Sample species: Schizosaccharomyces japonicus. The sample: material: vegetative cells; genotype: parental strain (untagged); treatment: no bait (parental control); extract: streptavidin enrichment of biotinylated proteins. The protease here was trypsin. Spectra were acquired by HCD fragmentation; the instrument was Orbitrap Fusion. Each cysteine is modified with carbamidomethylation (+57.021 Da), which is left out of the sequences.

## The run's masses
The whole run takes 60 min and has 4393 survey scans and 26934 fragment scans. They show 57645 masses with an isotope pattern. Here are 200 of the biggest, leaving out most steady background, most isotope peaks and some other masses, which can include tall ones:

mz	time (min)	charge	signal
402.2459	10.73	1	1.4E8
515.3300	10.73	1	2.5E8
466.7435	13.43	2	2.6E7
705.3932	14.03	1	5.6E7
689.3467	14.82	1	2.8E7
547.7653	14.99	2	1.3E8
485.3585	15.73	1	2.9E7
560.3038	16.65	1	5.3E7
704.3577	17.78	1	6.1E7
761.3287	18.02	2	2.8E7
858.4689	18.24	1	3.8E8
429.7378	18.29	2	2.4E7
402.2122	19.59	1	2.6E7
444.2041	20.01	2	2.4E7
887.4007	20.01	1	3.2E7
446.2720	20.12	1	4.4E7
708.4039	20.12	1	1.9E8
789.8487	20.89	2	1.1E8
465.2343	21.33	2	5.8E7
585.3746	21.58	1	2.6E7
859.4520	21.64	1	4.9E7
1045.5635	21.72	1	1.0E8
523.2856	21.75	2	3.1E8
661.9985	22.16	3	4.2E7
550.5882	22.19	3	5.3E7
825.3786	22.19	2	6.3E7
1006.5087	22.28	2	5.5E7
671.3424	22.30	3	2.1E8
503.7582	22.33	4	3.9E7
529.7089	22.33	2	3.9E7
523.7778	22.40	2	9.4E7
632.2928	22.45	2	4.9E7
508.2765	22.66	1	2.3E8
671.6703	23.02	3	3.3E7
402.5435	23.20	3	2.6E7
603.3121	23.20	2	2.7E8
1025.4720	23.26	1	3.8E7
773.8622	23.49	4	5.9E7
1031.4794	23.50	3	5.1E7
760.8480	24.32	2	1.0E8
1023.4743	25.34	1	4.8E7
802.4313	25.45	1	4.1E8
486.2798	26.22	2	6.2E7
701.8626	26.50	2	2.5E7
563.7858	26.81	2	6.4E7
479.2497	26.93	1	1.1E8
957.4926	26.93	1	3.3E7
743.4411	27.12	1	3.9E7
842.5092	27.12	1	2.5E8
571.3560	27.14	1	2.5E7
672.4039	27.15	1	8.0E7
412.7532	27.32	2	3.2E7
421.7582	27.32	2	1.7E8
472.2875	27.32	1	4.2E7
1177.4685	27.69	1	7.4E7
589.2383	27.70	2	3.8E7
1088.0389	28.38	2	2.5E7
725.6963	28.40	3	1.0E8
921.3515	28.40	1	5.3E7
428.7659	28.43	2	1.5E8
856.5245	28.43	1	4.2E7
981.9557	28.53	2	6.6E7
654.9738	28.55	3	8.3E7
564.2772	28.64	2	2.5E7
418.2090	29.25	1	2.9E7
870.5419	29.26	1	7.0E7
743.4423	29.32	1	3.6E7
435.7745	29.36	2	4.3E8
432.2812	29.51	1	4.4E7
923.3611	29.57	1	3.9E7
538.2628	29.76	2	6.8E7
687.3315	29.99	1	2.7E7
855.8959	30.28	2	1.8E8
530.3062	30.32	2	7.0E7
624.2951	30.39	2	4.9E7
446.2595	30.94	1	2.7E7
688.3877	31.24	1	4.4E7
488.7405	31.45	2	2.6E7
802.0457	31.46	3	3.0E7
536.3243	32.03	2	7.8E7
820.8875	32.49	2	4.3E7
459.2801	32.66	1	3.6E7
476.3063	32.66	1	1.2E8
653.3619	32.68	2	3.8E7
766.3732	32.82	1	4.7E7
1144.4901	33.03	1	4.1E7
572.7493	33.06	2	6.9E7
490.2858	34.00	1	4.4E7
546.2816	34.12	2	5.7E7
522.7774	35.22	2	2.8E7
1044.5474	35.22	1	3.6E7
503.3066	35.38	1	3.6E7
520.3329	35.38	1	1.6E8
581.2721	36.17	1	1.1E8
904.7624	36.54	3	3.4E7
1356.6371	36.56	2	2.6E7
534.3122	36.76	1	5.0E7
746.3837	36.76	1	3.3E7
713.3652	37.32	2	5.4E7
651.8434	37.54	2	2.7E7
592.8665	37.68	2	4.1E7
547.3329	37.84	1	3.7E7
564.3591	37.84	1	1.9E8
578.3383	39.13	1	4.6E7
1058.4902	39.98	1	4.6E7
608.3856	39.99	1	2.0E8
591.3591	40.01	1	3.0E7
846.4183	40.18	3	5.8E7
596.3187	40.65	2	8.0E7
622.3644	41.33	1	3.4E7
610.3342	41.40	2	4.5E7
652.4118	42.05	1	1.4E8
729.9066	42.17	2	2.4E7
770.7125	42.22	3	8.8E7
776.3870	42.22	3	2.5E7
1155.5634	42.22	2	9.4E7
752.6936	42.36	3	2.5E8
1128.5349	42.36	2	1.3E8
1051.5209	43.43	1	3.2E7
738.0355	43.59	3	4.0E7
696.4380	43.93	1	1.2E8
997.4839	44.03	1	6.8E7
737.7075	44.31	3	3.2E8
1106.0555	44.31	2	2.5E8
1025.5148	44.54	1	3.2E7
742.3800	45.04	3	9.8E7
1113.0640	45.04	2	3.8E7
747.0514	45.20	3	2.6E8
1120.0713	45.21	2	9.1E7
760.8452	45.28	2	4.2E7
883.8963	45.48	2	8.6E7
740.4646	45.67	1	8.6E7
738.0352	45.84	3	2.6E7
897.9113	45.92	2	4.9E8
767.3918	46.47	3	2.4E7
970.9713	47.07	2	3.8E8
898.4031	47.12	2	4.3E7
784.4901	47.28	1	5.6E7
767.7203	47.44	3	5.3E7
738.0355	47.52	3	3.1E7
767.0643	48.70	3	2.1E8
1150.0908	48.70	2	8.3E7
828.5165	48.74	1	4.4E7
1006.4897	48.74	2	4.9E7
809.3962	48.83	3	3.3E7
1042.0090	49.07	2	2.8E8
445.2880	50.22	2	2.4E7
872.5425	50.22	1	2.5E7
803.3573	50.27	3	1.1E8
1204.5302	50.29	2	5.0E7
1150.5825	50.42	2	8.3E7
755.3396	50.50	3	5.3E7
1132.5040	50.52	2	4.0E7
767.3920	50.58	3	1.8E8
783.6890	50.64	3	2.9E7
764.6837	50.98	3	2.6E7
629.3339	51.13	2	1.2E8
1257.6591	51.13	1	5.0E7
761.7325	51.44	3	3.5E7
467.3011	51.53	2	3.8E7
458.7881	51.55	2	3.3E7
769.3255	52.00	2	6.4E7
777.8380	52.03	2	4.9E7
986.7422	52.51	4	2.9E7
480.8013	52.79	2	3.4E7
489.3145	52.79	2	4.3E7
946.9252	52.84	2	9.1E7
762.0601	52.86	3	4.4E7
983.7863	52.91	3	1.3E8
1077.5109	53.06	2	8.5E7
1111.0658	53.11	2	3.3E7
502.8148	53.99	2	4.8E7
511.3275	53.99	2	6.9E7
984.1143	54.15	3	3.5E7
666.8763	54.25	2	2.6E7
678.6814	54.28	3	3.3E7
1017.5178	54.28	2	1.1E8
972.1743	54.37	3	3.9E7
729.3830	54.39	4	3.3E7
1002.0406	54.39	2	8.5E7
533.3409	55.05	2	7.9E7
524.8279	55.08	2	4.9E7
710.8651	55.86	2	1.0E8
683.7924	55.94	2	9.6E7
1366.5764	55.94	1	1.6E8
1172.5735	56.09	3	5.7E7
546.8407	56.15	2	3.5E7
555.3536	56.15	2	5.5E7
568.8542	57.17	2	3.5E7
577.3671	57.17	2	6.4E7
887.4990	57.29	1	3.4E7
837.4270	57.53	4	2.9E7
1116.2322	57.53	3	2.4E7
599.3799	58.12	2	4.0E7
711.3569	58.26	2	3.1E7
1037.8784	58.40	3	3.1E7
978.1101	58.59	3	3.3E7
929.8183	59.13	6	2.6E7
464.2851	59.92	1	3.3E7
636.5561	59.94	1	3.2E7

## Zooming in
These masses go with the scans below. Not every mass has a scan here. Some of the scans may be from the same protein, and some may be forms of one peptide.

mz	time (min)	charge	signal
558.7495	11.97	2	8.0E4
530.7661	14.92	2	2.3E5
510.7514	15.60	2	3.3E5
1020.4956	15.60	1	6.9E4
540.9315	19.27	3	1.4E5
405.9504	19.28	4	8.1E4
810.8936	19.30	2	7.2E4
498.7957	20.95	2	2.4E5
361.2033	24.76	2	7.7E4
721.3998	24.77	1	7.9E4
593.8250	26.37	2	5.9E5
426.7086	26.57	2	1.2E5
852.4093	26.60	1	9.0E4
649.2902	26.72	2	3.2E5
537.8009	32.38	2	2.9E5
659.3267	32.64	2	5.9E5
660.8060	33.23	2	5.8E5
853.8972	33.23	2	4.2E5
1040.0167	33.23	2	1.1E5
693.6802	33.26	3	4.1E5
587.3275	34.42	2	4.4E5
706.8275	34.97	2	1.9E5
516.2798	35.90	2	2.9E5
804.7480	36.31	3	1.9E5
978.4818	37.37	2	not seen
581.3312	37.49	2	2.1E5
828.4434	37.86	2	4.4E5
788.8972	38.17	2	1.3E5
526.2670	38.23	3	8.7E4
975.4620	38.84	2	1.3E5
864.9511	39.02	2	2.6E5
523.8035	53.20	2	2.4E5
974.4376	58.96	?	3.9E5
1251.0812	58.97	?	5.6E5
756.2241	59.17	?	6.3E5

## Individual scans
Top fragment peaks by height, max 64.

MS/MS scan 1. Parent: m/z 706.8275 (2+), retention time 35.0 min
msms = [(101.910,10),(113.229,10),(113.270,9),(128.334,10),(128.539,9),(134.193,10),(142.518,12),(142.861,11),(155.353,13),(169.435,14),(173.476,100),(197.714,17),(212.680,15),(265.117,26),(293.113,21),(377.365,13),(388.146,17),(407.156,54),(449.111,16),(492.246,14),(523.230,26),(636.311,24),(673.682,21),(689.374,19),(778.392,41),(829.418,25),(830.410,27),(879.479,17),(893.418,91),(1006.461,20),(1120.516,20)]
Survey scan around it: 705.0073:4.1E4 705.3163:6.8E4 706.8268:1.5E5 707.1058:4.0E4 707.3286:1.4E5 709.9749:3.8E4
Call: YENIDAALSM(ox)NR, confident
Source protein: Fatty acid synthase subunit alpha (fas2, B6K892)
Fragment ions:
- a2, 265.117
- b2, 293.113
- b3, 407.156
- y4, 523.230
- y5, 636.311
- y7, 778.392
- y8-64, 829.418
- y8, 893.418

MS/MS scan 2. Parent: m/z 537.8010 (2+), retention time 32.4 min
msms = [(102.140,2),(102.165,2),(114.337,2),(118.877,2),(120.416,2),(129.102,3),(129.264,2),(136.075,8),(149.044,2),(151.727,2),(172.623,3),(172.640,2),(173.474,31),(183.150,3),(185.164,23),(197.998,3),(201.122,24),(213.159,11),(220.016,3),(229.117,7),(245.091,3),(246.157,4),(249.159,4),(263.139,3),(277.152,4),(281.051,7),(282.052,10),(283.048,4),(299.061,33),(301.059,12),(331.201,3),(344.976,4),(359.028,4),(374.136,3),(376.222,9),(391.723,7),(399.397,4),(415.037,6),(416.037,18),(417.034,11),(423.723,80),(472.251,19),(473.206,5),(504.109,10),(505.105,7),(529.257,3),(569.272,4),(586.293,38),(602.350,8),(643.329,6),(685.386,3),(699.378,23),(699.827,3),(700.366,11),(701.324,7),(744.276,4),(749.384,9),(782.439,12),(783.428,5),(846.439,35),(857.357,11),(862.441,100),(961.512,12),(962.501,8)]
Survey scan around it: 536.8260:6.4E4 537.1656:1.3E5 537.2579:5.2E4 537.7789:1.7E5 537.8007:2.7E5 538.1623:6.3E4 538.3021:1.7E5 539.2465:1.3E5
Call: IVYLNPEAR, confident
Source protein: Fatty acid synthase subunit alpha (fas2, B6K892)
Fragment ions:
- Y immonium, 136.075
- a2, 185.164
- b2, 213.159
- y2, 246.157
- b3, 376.222
- y4, 472.251
- y5-17, 569.272
- y5, 586.293
- y6, 699.378
- y7, 862.441
- y8, 961.512

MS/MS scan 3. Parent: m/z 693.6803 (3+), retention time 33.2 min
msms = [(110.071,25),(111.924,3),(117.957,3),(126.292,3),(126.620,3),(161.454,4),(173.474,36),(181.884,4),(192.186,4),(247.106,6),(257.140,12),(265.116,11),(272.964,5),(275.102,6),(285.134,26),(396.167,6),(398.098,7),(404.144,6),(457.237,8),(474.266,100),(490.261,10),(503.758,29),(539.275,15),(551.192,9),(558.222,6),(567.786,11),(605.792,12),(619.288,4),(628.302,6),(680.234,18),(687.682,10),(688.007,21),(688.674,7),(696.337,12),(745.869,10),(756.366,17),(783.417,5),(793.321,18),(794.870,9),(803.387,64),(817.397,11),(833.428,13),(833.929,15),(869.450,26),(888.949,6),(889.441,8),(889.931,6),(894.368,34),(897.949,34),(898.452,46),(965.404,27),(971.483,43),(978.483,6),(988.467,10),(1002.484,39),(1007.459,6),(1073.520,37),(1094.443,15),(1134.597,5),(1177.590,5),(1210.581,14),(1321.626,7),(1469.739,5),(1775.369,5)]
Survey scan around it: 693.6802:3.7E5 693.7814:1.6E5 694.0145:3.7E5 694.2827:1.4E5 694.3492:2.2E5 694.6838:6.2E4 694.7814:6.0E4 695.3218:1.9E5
Call: HFETLQLHAGQEVDPTTR, confident
Source protein: O-acetylhomoserine aminocarboxypropyltransferase (met17, B6K2Z3)
Fragment ions:
- H immonium, 110.071
- a2, 257.140
- b2, 285.134
- b3-18, 396.167
- y4-17, 457.237
- y4, 474.266
- b8^2+, 503.758
- b9^2+, 539.275
- b10^2+, 567.786
- y11^2+, 605.792
- b5, 628.302
- parent-17^3+, 688.007
- b12^2+, 696.337
- b13^2+, 745.869
- b6, 756.366
- b14-17^2+, 794.870
- b14^2+, 803.387
- y7, 817.397
- y15^2+, 833.428
- y15^2+ iso1, 833.929
- b7, 869.450
- y16-18^2+, 888.949
- y16-17^2+, 889.441
- y16^2+, 897.949
- y16^2+ iso1, 898.452
- y17^2+, 971.483
- y9, 1002.484
- y10, 1073.520
- y11, 1210.581

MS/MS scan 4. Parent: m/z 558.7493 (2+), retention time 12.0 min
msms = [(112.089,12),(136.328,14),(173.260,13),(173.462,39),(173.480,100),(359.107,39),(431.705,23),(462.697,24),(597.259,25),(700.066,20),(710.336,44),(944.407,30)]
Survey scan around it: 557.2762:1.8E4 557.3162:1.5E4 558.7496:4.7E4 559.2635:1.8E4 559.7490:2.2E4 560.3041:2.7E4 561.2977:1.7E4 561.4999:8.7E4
Call: TASM(ox)LDSM(ox)TK, probable
Source protein: Fatty acid synthase subunit alpha (fas2, B6K892)
Fragment ions:
- y5, 597.259
- y6, 710.336
- y8, 944.407

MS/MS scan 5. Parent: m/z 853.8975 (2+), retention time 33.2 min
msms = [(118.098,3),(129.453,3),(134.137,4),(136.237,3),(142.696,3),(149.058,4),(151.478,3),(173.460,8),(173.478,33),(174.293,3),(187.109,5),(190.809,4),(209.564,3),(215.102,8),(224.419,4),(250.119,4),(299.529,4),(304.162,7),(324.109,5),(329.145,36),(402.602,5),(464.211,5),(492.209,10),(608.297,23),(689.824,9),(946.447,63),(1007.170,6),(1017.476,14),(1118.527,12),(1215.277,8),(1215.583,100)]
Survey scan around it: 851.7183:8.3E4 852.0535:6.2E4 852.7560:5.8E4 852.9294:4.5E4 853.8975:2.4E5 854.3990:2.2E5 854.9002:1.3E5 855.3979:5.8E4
Call: DVNYPTAPSTEIDER, confident
Source protein: Fatty acid synthase subunit alpha (fas2, B6K892)
Fragment ions:
- a2, 187.109
- b2, 215.102
- y2, 304.162
- b3, 329.145
- a4, 464.211
- b4, 492.209
- y11^2+, 608.297
- y12^2+, 689.824
- y8, 946.447
- y9, 1017.476
- y10, 1118.527
- y11, 1215.583

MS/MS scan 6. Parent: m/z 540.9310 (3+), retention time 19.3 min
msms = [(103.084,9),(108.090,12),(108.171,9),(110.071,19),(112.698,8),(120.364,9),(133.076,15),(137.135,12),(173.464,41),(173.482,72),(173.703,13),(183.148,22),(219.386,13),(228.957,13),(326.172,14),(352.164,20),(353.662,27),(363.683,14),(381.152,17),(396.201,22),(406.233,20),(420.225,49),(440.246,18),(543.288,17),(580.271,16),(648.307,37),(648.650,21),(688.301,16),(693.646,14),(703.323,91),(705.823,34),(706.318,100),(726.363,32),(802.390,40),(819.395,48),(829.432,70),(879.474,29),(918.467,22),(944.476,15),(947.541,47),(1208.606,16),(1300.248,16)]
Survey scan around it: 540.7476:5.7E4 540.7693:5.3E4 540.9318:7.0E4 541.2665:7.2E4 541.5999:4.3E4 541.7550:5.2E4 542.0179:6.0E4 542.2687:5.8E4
Call: PIDHGADIVCHSATK, confident
Source protein: O-acetylhomoserine aminocarboxypropyltransferase (met17, B6K2Z3)
Fragment ions:
- H immonium, 110.071
- a2, 183.148
- b3, 326.172
- y6^2+, 352.164
- b7^2+, 353.662
- int(DHGA), 381.152
- y4, 406.233
- y5, 543.288
- y12^2+, 648.307
- b7-18, 688.301
- y6, 703.323
- y13^2+, 705.823
- b7, 706.318
- y7, 802.390
- b8, 819.395
- b9, 918.467

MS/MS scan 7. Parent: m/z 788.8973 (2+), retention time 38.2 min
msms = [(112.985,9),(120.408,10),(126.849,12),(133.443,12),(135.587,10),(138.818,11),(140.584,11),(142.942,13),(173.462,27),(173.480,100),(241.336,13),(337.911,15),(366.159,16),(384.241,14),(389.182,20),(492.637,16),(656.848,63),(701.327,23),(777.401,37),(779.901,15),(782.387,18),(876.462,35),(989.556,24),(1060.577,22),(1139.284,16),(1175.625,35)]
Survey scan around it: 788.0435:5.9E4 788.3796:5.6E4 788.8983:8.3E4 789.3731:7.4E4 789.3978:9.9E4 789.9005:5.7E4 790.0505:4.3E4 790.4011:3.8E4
Call: YTHDALVNNNLFR, confident
Source protein: Fatty acid synthase subunit alpha (fas2, B6K892)
Fragment ions:
- y11^2+, 656.848
- b6, 701.327
- y6, 777.401
- parent-18^2+, 779.901
- b7-18, 782.387
- y7, 876.462
- y8, 989.556
- y9, 1060.577
- y10, 1175.625

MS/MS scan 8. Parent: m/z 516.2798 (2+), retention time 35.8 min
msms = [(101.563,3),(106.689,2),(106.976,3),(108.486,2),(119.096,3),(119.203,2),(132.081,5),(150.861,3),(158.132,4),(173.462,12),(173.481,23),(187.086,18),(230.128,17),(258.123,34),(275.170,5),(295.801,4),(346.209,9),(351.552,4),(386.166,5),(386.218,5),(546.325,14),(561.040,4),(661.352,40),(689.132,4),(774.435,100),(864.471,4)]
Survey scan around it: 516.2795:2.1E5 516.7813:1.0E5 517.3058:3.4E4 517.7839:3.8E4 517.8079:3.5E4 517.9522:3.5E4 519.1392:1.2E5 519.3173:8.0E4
Call: AWLDTVAQK, confident
Source protein: Fatty acid synthase subunit alpha (fas2, B6K892)
Fragment ions:
- a2, 230.128
- b2, 258.123
- y2, 275.170
- y3, 346.209
- y5, 546.325
- y6, 661.352
- y7, 774.435

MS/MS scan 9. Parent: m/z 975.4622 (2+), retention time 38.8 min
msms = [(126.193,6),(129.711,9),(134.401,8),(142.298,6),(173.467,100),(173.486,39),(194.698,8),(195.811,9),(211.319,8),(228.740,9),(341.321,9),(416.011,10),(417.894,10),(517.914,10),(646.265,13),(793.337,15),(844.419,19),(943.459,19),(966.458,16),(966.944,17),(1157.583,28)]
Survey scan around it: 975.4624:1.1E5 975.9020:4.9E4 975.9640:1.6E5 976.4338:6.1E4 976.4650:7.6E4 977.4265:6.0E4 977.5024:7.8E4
Call: FDHVM(ox)FPSQGIQTDGVR, possible
Source protein: Fatty acid synthase subunit alpha (fas2, B6K892), if the peptide is right
Fragment ions:
- b5, 646.265
- b6, 793.337
- y15^2+, 844.419
- parent-64^2+, 943.459
- parent-18^2+, 966.458
- parent-17^2+, 966.944
- y11, 1157.583

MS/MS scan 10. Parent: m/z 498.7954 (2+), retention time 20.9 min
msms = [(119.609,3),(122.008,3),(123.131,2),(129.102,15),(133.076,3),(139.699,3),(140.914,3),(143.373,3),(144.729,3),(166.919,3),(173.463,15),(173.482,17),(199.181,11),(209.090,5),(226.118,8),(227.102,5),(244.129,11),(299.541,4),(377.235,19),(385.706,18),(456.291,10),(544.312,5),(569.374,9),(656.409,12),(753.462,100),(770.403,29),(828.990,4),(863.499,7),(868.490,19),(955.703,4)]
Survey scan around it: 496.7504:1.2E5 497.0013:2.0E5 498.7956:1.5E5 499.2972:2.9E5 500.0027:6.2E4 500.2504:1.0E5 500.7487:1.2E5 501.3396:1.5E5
Call: KDPSIAPIR, confident
Source protein: Fatty acid synthase subunit alpha (fas2, B6K892)
Fragment ions:
- b2-18, 226.118
- b2-17, 227.102
- b2, 244.129
- y7^2+, 377.235
- y4, 456.291
- y5, 569.374
- y6, 656.409
- y7, 753.462
- y8, 868.490

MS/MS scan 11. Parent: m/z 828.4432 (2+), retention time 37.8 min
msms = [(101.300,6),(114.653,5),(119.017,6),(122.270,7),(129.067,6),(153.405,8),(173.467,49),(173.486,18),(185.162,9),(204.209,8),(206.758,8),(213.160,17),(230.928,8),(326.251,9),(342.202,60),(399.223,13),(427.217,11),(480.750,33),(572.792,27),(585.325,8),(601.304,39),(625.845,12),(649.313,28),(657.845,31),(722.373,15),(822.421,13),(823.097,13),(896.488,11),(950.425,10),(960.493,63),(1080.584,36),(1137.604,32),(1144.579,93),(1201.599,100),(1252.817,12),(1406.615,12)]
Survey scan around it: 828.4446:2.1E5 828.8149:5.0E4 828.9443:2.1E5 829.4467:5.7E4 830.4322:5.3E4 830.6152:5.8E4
Call: LVEIGPSPTLAGM(ox)AQR, probable
Source protein: Fatty acid synthase subunit alpha (fas2, B6K892)
Fragment ions:
- int(AG), 129.067
- a2, 185.162
- b2, 213.160
- b3, 342.202
- int(VEIG), 399.223
- y9^2+, 480.750
- y11^2+, 572.792
- y12^2+, 601.304
- y13-64^2+, 625.845
- y6, 649.313
- y13^2+, 657.845
- y14^2+, 722.373
- y9, 960.493
- y11-64, 1080.584
- y12-64, 1137.604
- y11, 1144.579
- y12, 1201.599

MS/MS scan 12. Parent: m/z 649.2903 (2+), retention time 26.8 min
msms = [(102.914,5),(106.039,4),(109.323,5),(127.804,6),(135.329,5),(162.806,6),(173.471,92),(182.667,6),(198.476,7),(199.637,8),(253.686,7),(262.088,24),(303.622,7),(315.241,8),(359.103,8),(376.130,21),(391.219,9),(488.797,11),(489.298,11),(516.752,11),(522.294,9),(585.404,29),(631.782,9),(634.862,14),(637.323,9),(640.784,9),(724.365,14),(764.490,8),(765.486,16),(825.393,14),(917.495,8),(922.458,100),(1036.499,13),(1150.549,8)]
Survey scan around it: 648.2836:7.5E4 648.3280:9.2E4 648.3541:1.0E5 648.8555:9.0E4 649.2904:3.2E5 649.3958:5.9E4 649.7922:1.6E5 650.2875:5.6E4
Call: M(ox)NNPTSDVFEK, confident
Source protein: O-acetylhomoserine aminocarboxypropyltransferase (met17, B6K2Z3)
Fragment ions:
- b2, 262.088
- b3-17, 359.103
- b3, 376.130
- y4, 522.294
- y5, 637.323
- parent-17^2+, 640.784
- y6, 724.365
- y7, 825.393
- y8, 922.458
- y9, 1036.499
- y10, 1150.549

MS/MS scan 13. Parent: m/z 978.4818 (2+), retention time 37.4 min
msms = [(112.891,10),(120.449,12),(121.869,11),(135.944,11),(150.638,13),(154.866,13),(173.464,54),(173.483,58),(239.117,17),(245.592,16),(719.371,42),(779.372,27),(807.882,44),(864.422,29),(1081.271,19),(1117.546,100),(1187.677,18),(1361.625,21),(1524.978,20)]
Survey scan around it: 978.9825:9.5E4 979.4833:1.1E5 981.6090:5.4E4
Call: DIIGPVDEPAETPSSVSSR, probable
Source protein: Eukaryotic translation initiation factor 3 subunit G (tif307, B6K4B8)
Fragment ions:
- y7, 719.371
- y15^2+, 779.372
- y16^2+, 807.882
- y17^2+, 864.422
- y11, 1117.546
- y13, 1361.625

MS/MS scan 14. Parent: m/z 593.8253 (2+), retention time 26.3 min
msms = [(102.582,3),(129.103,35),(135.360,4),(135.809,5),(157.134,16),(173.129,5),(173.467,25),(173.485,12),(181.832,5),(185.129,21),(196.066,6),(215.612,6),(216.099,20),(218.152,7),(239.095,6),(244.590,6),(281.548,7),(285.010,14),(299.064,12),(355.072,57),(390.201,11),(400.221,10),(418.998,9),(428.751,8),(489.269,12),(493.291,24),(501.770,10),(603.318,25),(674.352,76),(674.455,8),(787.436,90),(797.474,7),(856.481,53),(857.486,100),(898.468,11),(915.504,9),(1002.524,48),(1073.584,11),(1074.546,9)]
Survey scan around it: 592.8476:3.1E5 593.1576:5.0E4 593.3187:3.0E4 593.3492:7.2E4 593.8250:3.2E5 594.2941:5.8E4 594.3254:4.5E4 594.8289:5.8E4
Call: LASQLANVGDAK, confident
Source protein: O-acetylhomoserine aminocarboxypropyltransferase (met17, B6K2Z3)
Fragment ions:
- y1-18, 129.103
- a2, 157.134
- b2, 185.129
- int(SQ), 216.099
- y2, 218.152
- y4, 390.201
- b4, 400.221
- y5, 489.269
- y10^2+, 501.770
- y6, 603.318
- y7, 674.352
- y8, 787.436
- y9-17, 898.468
- y9, 915.504
- y10, 1002.524
- y11, 1073.584

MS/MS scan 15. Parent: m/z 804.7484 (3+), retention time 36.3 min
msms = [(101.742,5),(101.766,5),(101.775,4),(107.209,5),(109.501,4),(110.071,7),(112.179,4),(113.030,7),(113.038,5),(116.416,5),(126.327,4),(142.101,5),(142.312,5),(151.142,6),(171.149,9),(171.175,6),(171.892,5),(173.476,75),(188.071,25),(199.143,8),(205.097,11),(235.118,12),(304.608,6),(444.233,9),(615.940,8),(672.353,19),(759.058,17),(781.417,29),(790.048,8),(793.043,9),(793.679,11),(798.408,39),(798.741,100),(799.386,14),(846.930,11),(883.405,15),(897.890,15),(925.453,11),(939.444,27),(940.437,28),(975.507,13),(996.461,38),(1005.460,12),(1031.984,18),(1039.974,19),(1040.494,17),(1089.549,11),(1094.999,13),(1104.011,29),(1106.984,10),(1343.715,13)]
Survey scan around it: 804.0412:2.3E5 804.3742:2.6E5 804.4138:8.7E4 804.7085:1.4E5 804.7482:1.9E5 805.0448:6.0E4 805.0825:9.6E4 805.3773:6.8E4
Call: HPQVAWVSYPGLASHPSHEIAK as its M+1 isotope, possible
Source protein: O-acetylhomoserine aminocarboxypropyltransferase (met17, B6K2Z3), if the peptide is right
Fragment ions:
- H immonium, 110.071
- b2, 235.118
- b4-18, 444.233
- y13^2+, 672.353
- y7, 781.417
- parent-18^3+, 798.408
- parent-17^3+, 798.741
- y16^2+, 846.930
- y18^2+, 975.507
- b19-18^2+, 1031.984
- y13, 1343.715

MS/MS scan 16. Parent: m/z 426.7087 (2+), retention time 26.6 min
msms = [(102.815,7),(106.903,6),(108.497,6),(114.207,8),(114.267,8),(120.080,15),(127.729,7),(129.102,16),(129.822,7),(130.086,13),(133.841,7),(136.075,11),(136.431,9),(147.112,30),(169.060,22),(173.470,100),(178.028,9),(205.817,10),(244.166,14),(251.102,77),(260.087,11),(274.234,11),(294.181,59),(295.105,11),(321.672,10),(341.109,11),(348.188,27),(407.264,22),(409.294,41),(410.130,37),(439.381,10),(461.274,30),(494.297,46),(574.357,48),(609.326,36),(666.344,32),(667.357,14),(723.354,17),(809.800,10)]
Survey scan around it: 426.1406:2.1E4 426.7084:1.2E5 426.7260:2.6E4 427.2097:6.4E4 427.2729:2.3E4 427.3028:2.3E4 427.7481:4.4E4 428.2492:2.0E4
Call: EGGDSLFK, confident
Source protein: Eukaryotic translation initiation factor 3 subunit G (tif307, B6K4B8)
Fragment ions:
- F immonium, 120.080
- y1-18, 129.102
- y1-17, 130.086
- y1, 147.112
- b2-18, 169.060
- int(GDS), 260.087
- y2, 294.181
- b4-18, 341.109
- int(SLF), 348.188
- y3, 407.264
- y4, 494.297
- y5, 609.326
- y6, 666.344
- y7, 723.354

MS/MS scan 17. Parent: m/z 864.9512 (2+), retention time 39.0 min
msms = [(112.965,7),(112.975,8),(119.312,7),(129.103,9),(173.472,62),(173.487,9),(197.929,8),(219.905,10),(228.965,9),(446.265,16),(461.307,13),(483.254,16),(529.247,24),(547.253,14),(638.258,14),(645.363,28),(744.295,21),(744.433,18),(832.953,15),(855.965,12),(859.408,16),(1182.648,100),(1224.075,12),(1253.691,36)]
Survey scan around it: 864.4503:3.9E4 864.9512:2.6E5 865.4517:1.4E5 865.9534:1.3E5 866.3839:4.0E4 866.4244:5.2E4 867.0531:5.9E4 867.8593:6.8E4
Call: GTGLM(ox)APNNIVAQGIEK, probable
Source protein: Fatty acid synthase subunit alpha (fas2, B6K892)
Fragment ions:
- y1-18, 129.103
- y4, 446.265
- b6-18, 529.247
- b6, 547.253
- y6, 645.363
- y7, 744.433
- parent-64^2+, 832.953
- parent-18^2+, 855.965
- y11, 1182.648
- y12, 1253.691

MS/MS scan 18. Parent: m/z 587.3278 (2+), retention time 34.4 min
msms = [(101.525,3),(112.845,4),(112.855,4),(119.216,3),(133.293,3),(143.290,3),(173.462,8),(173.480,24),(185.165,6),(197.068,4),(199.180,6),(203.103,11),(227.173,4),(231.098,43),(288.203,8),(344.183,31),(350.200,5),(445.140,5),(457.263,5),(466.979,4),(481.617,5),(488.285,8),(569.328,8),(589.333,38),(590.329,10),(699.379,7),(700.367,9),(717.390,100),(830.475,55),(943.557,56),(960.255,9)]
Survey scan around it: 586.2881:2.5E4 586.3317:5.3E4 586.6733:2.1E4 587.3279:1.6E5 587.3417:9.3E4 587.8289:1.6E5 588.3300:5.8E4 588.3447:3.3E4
Call: TELIQTAEIR, confident
Source protein: Fatty acid synthase subunit alpha (fas2, B6K892)
Fragment ions:
- a2, 203.103
- b2, 231.098
- y2, 288.203
- b3, 344.183
- b4, 457.263
- y4, 488.285
- y5, 589.333
- y6-18, 699.379
- y6-17, 700.367
- y6, 717.390
- y7, 830.475
- y8, 943.557

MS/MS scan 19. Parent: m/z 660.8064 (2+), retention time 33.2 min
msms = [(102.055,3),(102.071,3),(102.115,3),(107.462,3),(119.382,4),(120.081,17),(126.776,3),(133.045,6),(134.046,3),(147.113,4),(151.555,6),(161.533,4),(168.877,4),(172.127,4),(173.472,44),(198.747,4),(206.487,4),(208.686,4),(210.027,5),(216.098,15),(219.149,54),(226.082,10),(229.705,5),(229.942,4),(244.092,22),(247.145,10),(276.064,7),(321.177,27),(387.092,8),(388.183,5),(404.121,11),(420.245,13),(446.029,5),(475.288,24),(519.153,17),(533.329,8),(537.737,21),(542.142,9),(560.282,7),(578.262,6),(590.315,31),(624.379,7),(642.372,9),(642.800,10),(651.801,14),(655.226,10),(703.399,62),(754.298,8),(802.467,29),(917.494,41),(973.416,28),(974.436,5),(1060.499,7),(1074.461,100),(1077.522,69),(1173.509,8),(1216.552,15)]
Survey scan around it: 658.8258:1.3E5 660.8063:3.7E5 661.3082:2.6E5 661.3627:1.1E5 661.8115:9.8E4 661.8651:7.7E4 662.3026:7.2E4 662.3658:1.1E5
Call: NECDVLDSQLK, confident
Source protein: Fatty acid synthase subunit alpha (fas2, B6K892)
Fragment ions:
- E immonium, 102.055
- C(cam) immonium, 133.045
- y1, 147.113
- a2, 216.098
- b2-18, 226.082
- b2, 244.092
- int(CD), 276.064
- b3-17, 387.092
- b3, 404.121
- y4, 475.288
- b4, 519.153
- y5, 590.315
- parent-18^2+, 651.801
- y6, 703.399
- y7, 802.467
- y8, 917.494
- y9-17, 1060.499
- y9, 1077.522

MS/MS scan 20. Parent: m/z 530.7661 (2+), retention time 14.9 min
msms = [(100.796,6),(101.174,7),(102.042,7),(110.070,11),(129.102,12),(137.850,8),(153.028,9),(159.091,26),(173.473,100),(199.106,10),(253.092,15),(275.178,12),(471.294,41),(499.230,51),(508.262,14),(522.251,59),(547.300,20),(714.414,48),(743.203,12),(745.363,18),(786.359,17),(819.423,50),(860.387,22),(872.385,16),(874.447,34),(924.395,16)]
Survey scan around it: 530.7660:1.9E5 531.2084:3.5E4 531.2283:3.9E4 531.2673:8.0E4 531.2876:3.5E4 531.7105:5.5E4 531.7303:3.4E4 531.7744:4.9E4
Call: WCDKPVQK, probable
Source protein: Fatty acid synthase subunit alpha (fas2, B6K892)
Fragment ions:
- y1-18, 129.102
- W immonium, 159.091
- y4, 471.294
- parent-17^2+, 522.251
- y6, 714.414
- b6, 786.359
- y7, 874.447

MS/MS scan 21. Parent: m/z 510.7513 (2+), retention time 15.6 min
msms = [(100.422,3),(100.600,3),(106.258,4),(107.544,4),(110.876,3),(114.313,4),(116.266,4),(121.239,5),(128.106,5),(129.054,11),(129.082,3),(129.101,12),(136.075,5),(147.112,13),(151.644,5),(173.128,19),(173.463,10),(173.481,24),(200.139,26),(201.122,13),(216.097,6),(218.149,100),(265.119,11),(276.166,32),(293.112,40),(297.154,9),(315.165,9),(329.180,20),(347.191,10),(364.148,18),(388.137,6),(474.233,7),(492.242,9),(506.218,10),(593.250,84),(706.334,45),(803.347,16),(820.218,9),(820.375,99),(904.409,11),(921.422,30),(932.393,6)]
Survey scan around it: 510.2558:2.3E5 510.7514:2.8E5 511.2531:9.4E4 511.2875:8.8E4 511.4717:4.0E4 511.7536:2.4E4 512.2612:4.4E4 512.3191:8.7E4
Call: VTNLSDDTR, confident
Source protein: Eukaryotic translation initiation factor 3 subunit G (tif307, B6K4B8)
Fragment ions:
- a2, 173.128
- b2, 201.122
- int(TN), 216.097
- y2, 276.166
- b3-18, 297.154
- b3, 315.165
- int(TNL), 329.180
- y4, 506.218
- y5, 593.250
- y6, 706.334
- y7-17, 803.347
- y7, 820.375
- y8, 921.422

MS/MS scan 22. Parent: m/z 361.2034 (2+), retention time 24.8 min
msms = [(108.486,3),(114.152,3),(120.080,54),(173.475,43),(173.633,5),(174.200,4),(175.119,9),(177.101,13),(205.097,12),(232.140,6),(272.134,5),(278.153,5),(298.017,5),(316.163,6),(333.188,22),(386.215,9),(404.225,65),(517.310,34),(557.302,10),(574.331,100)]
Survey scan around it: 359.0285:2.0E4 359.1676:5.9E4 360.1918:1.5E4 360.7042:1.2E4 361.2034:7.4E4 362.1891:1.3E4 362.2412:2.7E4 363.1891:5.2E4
Call: FGLATGR, confident
Source protein: Fatty acid synthase subunit alpha (fas2, B6K892)
Fragment ions:
- F immonium, 120.080
- y1, 175.119
- a2, 177.101
- b2, 205.097
- y2, 232.140
- y3-17, 316.163
- y3, 333.188
- y4-18, 386.215
- y4, 404.225
- y5, 517.310
- y6-17, 557.302
- y6, 574.331

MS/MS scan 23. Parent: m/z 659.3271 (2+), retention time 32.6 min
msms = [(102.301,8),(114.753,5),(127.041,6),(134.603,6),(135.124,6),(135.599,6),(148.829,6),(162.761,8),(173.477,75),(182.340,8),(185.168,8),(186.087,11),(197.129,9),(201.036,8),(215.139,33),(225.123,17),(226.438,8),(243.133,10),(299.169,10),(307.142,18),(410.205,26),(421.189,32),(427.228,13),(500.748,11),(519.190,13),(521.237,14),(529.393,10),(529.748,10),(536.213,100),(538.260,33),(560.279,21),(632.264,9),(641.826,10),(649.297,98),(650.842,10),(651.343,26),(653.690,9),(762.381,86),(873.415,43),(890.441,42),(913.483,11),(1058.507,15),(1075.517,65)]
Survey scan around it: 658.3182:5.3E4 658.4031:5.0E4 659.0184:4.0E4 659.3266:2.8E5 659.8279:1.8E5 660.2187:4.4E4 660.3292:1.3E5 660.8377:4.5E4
Call: ELGQQLIDNCK, confident
Source protein: Fatty acid synthase subunit alpha (fas2, B6K892)
Fragment ions:
- int(GQ), 186.087
- a2, 215.139
- b2-18, 225.123
- b2, 243.133
- int(LGQ), 299.169
- y2, 307.142
- b4-18, 410.205
- y3, 421.189
- int(LGQQ), 427.228
- y8-18^2+, 500.748
- y4-17, 519.190
- y9-17^2+, 529.748
- y4, 536.213
- y9^2+, 538.260
- y5-17, 632.264
- y5, 649.297
- b6-18, 651.343
- y6, 762.381
- y7-17, 873.415
- y7, 890.441
- y9, 1075.517

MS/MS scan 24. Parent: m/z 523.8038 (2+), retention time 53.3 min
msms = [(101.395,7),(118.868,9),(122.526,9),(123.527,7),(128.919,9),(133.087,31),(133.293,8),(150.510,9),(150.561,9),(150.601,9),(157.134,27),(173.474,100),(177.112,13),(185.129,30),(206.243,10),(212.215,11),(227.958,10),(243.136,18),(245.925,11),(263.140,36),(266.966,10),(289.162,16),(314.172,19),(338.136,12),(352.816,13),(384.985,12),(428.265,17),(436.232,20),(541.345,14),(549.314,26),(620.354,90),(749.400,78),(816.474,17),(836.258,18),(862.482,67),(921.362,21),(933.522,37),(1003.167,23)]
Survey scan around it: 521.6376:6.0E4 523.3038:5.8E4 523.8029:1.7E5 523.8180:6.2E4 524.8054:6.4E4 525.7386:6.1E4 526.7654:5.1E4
Call: LALEALFNR, confident
Source protein: Fatty acid synthase subunit alpha (fas2, B6K892)
Fragment ions:
- a2, 157.134
- b2, 185.129
- int(LE), 243.136
- y2, 289.162
- int(ALE), 314.172
- y3, 436.232
- y4, 549.314
- y5, 620.354
- y6, 749.400
- y7, 862.482
- y8, 933.522

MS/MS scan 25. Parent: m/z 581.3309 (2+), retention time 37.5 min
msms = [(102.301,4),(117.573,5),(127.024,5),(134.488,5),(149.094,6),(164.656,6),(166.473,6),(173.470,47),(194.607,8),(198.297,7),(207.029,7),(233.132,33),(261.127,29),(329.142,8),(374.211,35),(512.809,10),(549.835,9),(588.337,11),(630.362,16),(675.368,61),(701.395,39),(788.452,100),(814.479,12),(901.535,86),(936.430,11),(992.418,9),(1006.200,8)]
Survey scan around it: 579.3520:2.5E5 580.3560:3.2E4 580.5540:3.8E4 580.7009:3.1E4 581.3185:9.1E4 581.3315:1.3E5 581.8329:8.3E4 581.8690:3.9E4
Call: M(ox)LLLSSSGPIK, probable
Source protein: Fatty acid synthase subunit alpha (fas2, B6K892)
Fragment ions:
- a2, 233.132
- b2, 261.127
- b3, 374.211
- y6, 588.337
- y7, 675.368
- y8, 788.452
- y9, 901.535

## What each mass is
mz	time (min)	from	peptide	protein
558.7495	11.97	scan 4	TASM(ox)LDSM(ox)TK	fas2
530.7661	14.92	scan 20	WCDKPVQK	fas2
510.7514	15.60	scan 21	VTNLSDDTR	tif307
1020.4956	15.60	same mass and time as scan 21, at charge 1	VTNLSDDTR	tif307
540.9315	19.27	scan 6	PIDHGADIVCHSATK	met17
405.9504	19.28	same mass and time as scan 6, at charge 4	PIDHGADIVCHSATK	met17
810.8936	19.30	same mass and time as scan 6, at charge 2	PIDHGADIVCHSATK	met17
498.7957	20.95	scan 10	KDPSIAPIR	fas2
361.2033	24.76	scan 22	FGLATGR	fas2
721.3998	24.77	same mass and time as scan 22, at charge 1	FGLATGR	fas2
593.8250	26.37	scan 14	LASQLANVGDAK	met17
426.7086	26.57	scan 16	EGGDSLFK	tif307
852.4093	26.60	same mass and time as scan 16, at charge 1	EGGDSLFK	tif307
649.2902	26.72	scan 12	M(ox)NNPTSDVFEK	met17
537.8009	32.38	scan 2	IVYLNPEAR	fas2
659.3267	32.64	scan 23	ELGQQLIDNCK	fas2
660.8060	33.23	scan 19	NECDVLDSQLK	fas2
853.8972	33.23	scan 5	DVNYPTAPSTEIDER	fas2
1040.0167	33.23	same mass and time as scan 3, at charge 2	HFETLQLHAGQEVDPTTR	met17
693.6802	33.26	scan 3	HFETLQLHAGQEVDPTTR	met17
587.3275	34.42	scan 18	TELIQTAEIR	fas2
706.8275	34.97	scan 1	YENIDAALSM(ox)NR	fas2
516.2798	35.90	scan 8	AWLDTVAQK	fas2
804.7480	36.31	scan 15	HPQVAWVSYPGLASHPSHEIAK as its M+1 isotope (uncertain)	met17, if the peptide is right
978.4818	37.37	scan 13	DIIGPVDEPAETPSSVSSR	tif307
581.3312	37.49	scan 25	M(ox)LLLSSSGPIK	fas2
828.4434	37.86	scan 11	LVEIGPSPTLAGM(ox)AQR	fas2
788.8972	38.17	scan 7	YTHDALVNNNLFR	fas2
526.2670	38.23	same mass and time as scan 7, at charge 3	YTHDALVNNNLFR	fas2
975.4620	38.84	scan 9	FDHVM(ox)FPSQGIQTDGVR (uncertain)	fas2, if the peptide is right
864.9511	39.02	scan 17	GTGLM(ox)APNNIVAQGIEK	fas2
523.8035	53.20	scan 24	LALEALFNR	fas2
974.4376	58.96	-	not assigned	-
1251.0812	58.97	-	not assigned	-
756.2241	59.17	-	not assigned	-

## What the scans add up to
- Scans 1, 2, 4, 5, 7, 8, 10, 11, 17, 18, 19, 20, 22, 23, 24 and 25: 16 peptides of Fatty acid synthase subunit alpha (fas2, B6K892). These scans cover residues 45-60, 66-77, 253-259, 284-292, 466-476, 487-501, 799-807, 829-845, 900-909, 1219-1226, 1243-1253, 1471-1479, 1508-1518, 1643-1655, 1669-1677 and 1706-1715 of its 1841 residues. Scan 9 may belong here too.
- Scans 3, 6, 12 and 14: 4 peptides of O-acetylhomoserine aminocarboxypropyltransferase (met17, B6K2Z3). These scans cover residues 6-23, 59-69, 195-209 and 365-376 of its 428 residues. Scan 15 may belong here too.
- Scans 13, 16 and 21: 3 peptides of Eukaryotic translation initiation factor 3 subunit G (tif307, B6K4B8). These scans cover residues 146-164, 187-194 and 205-213 of its 281 residues.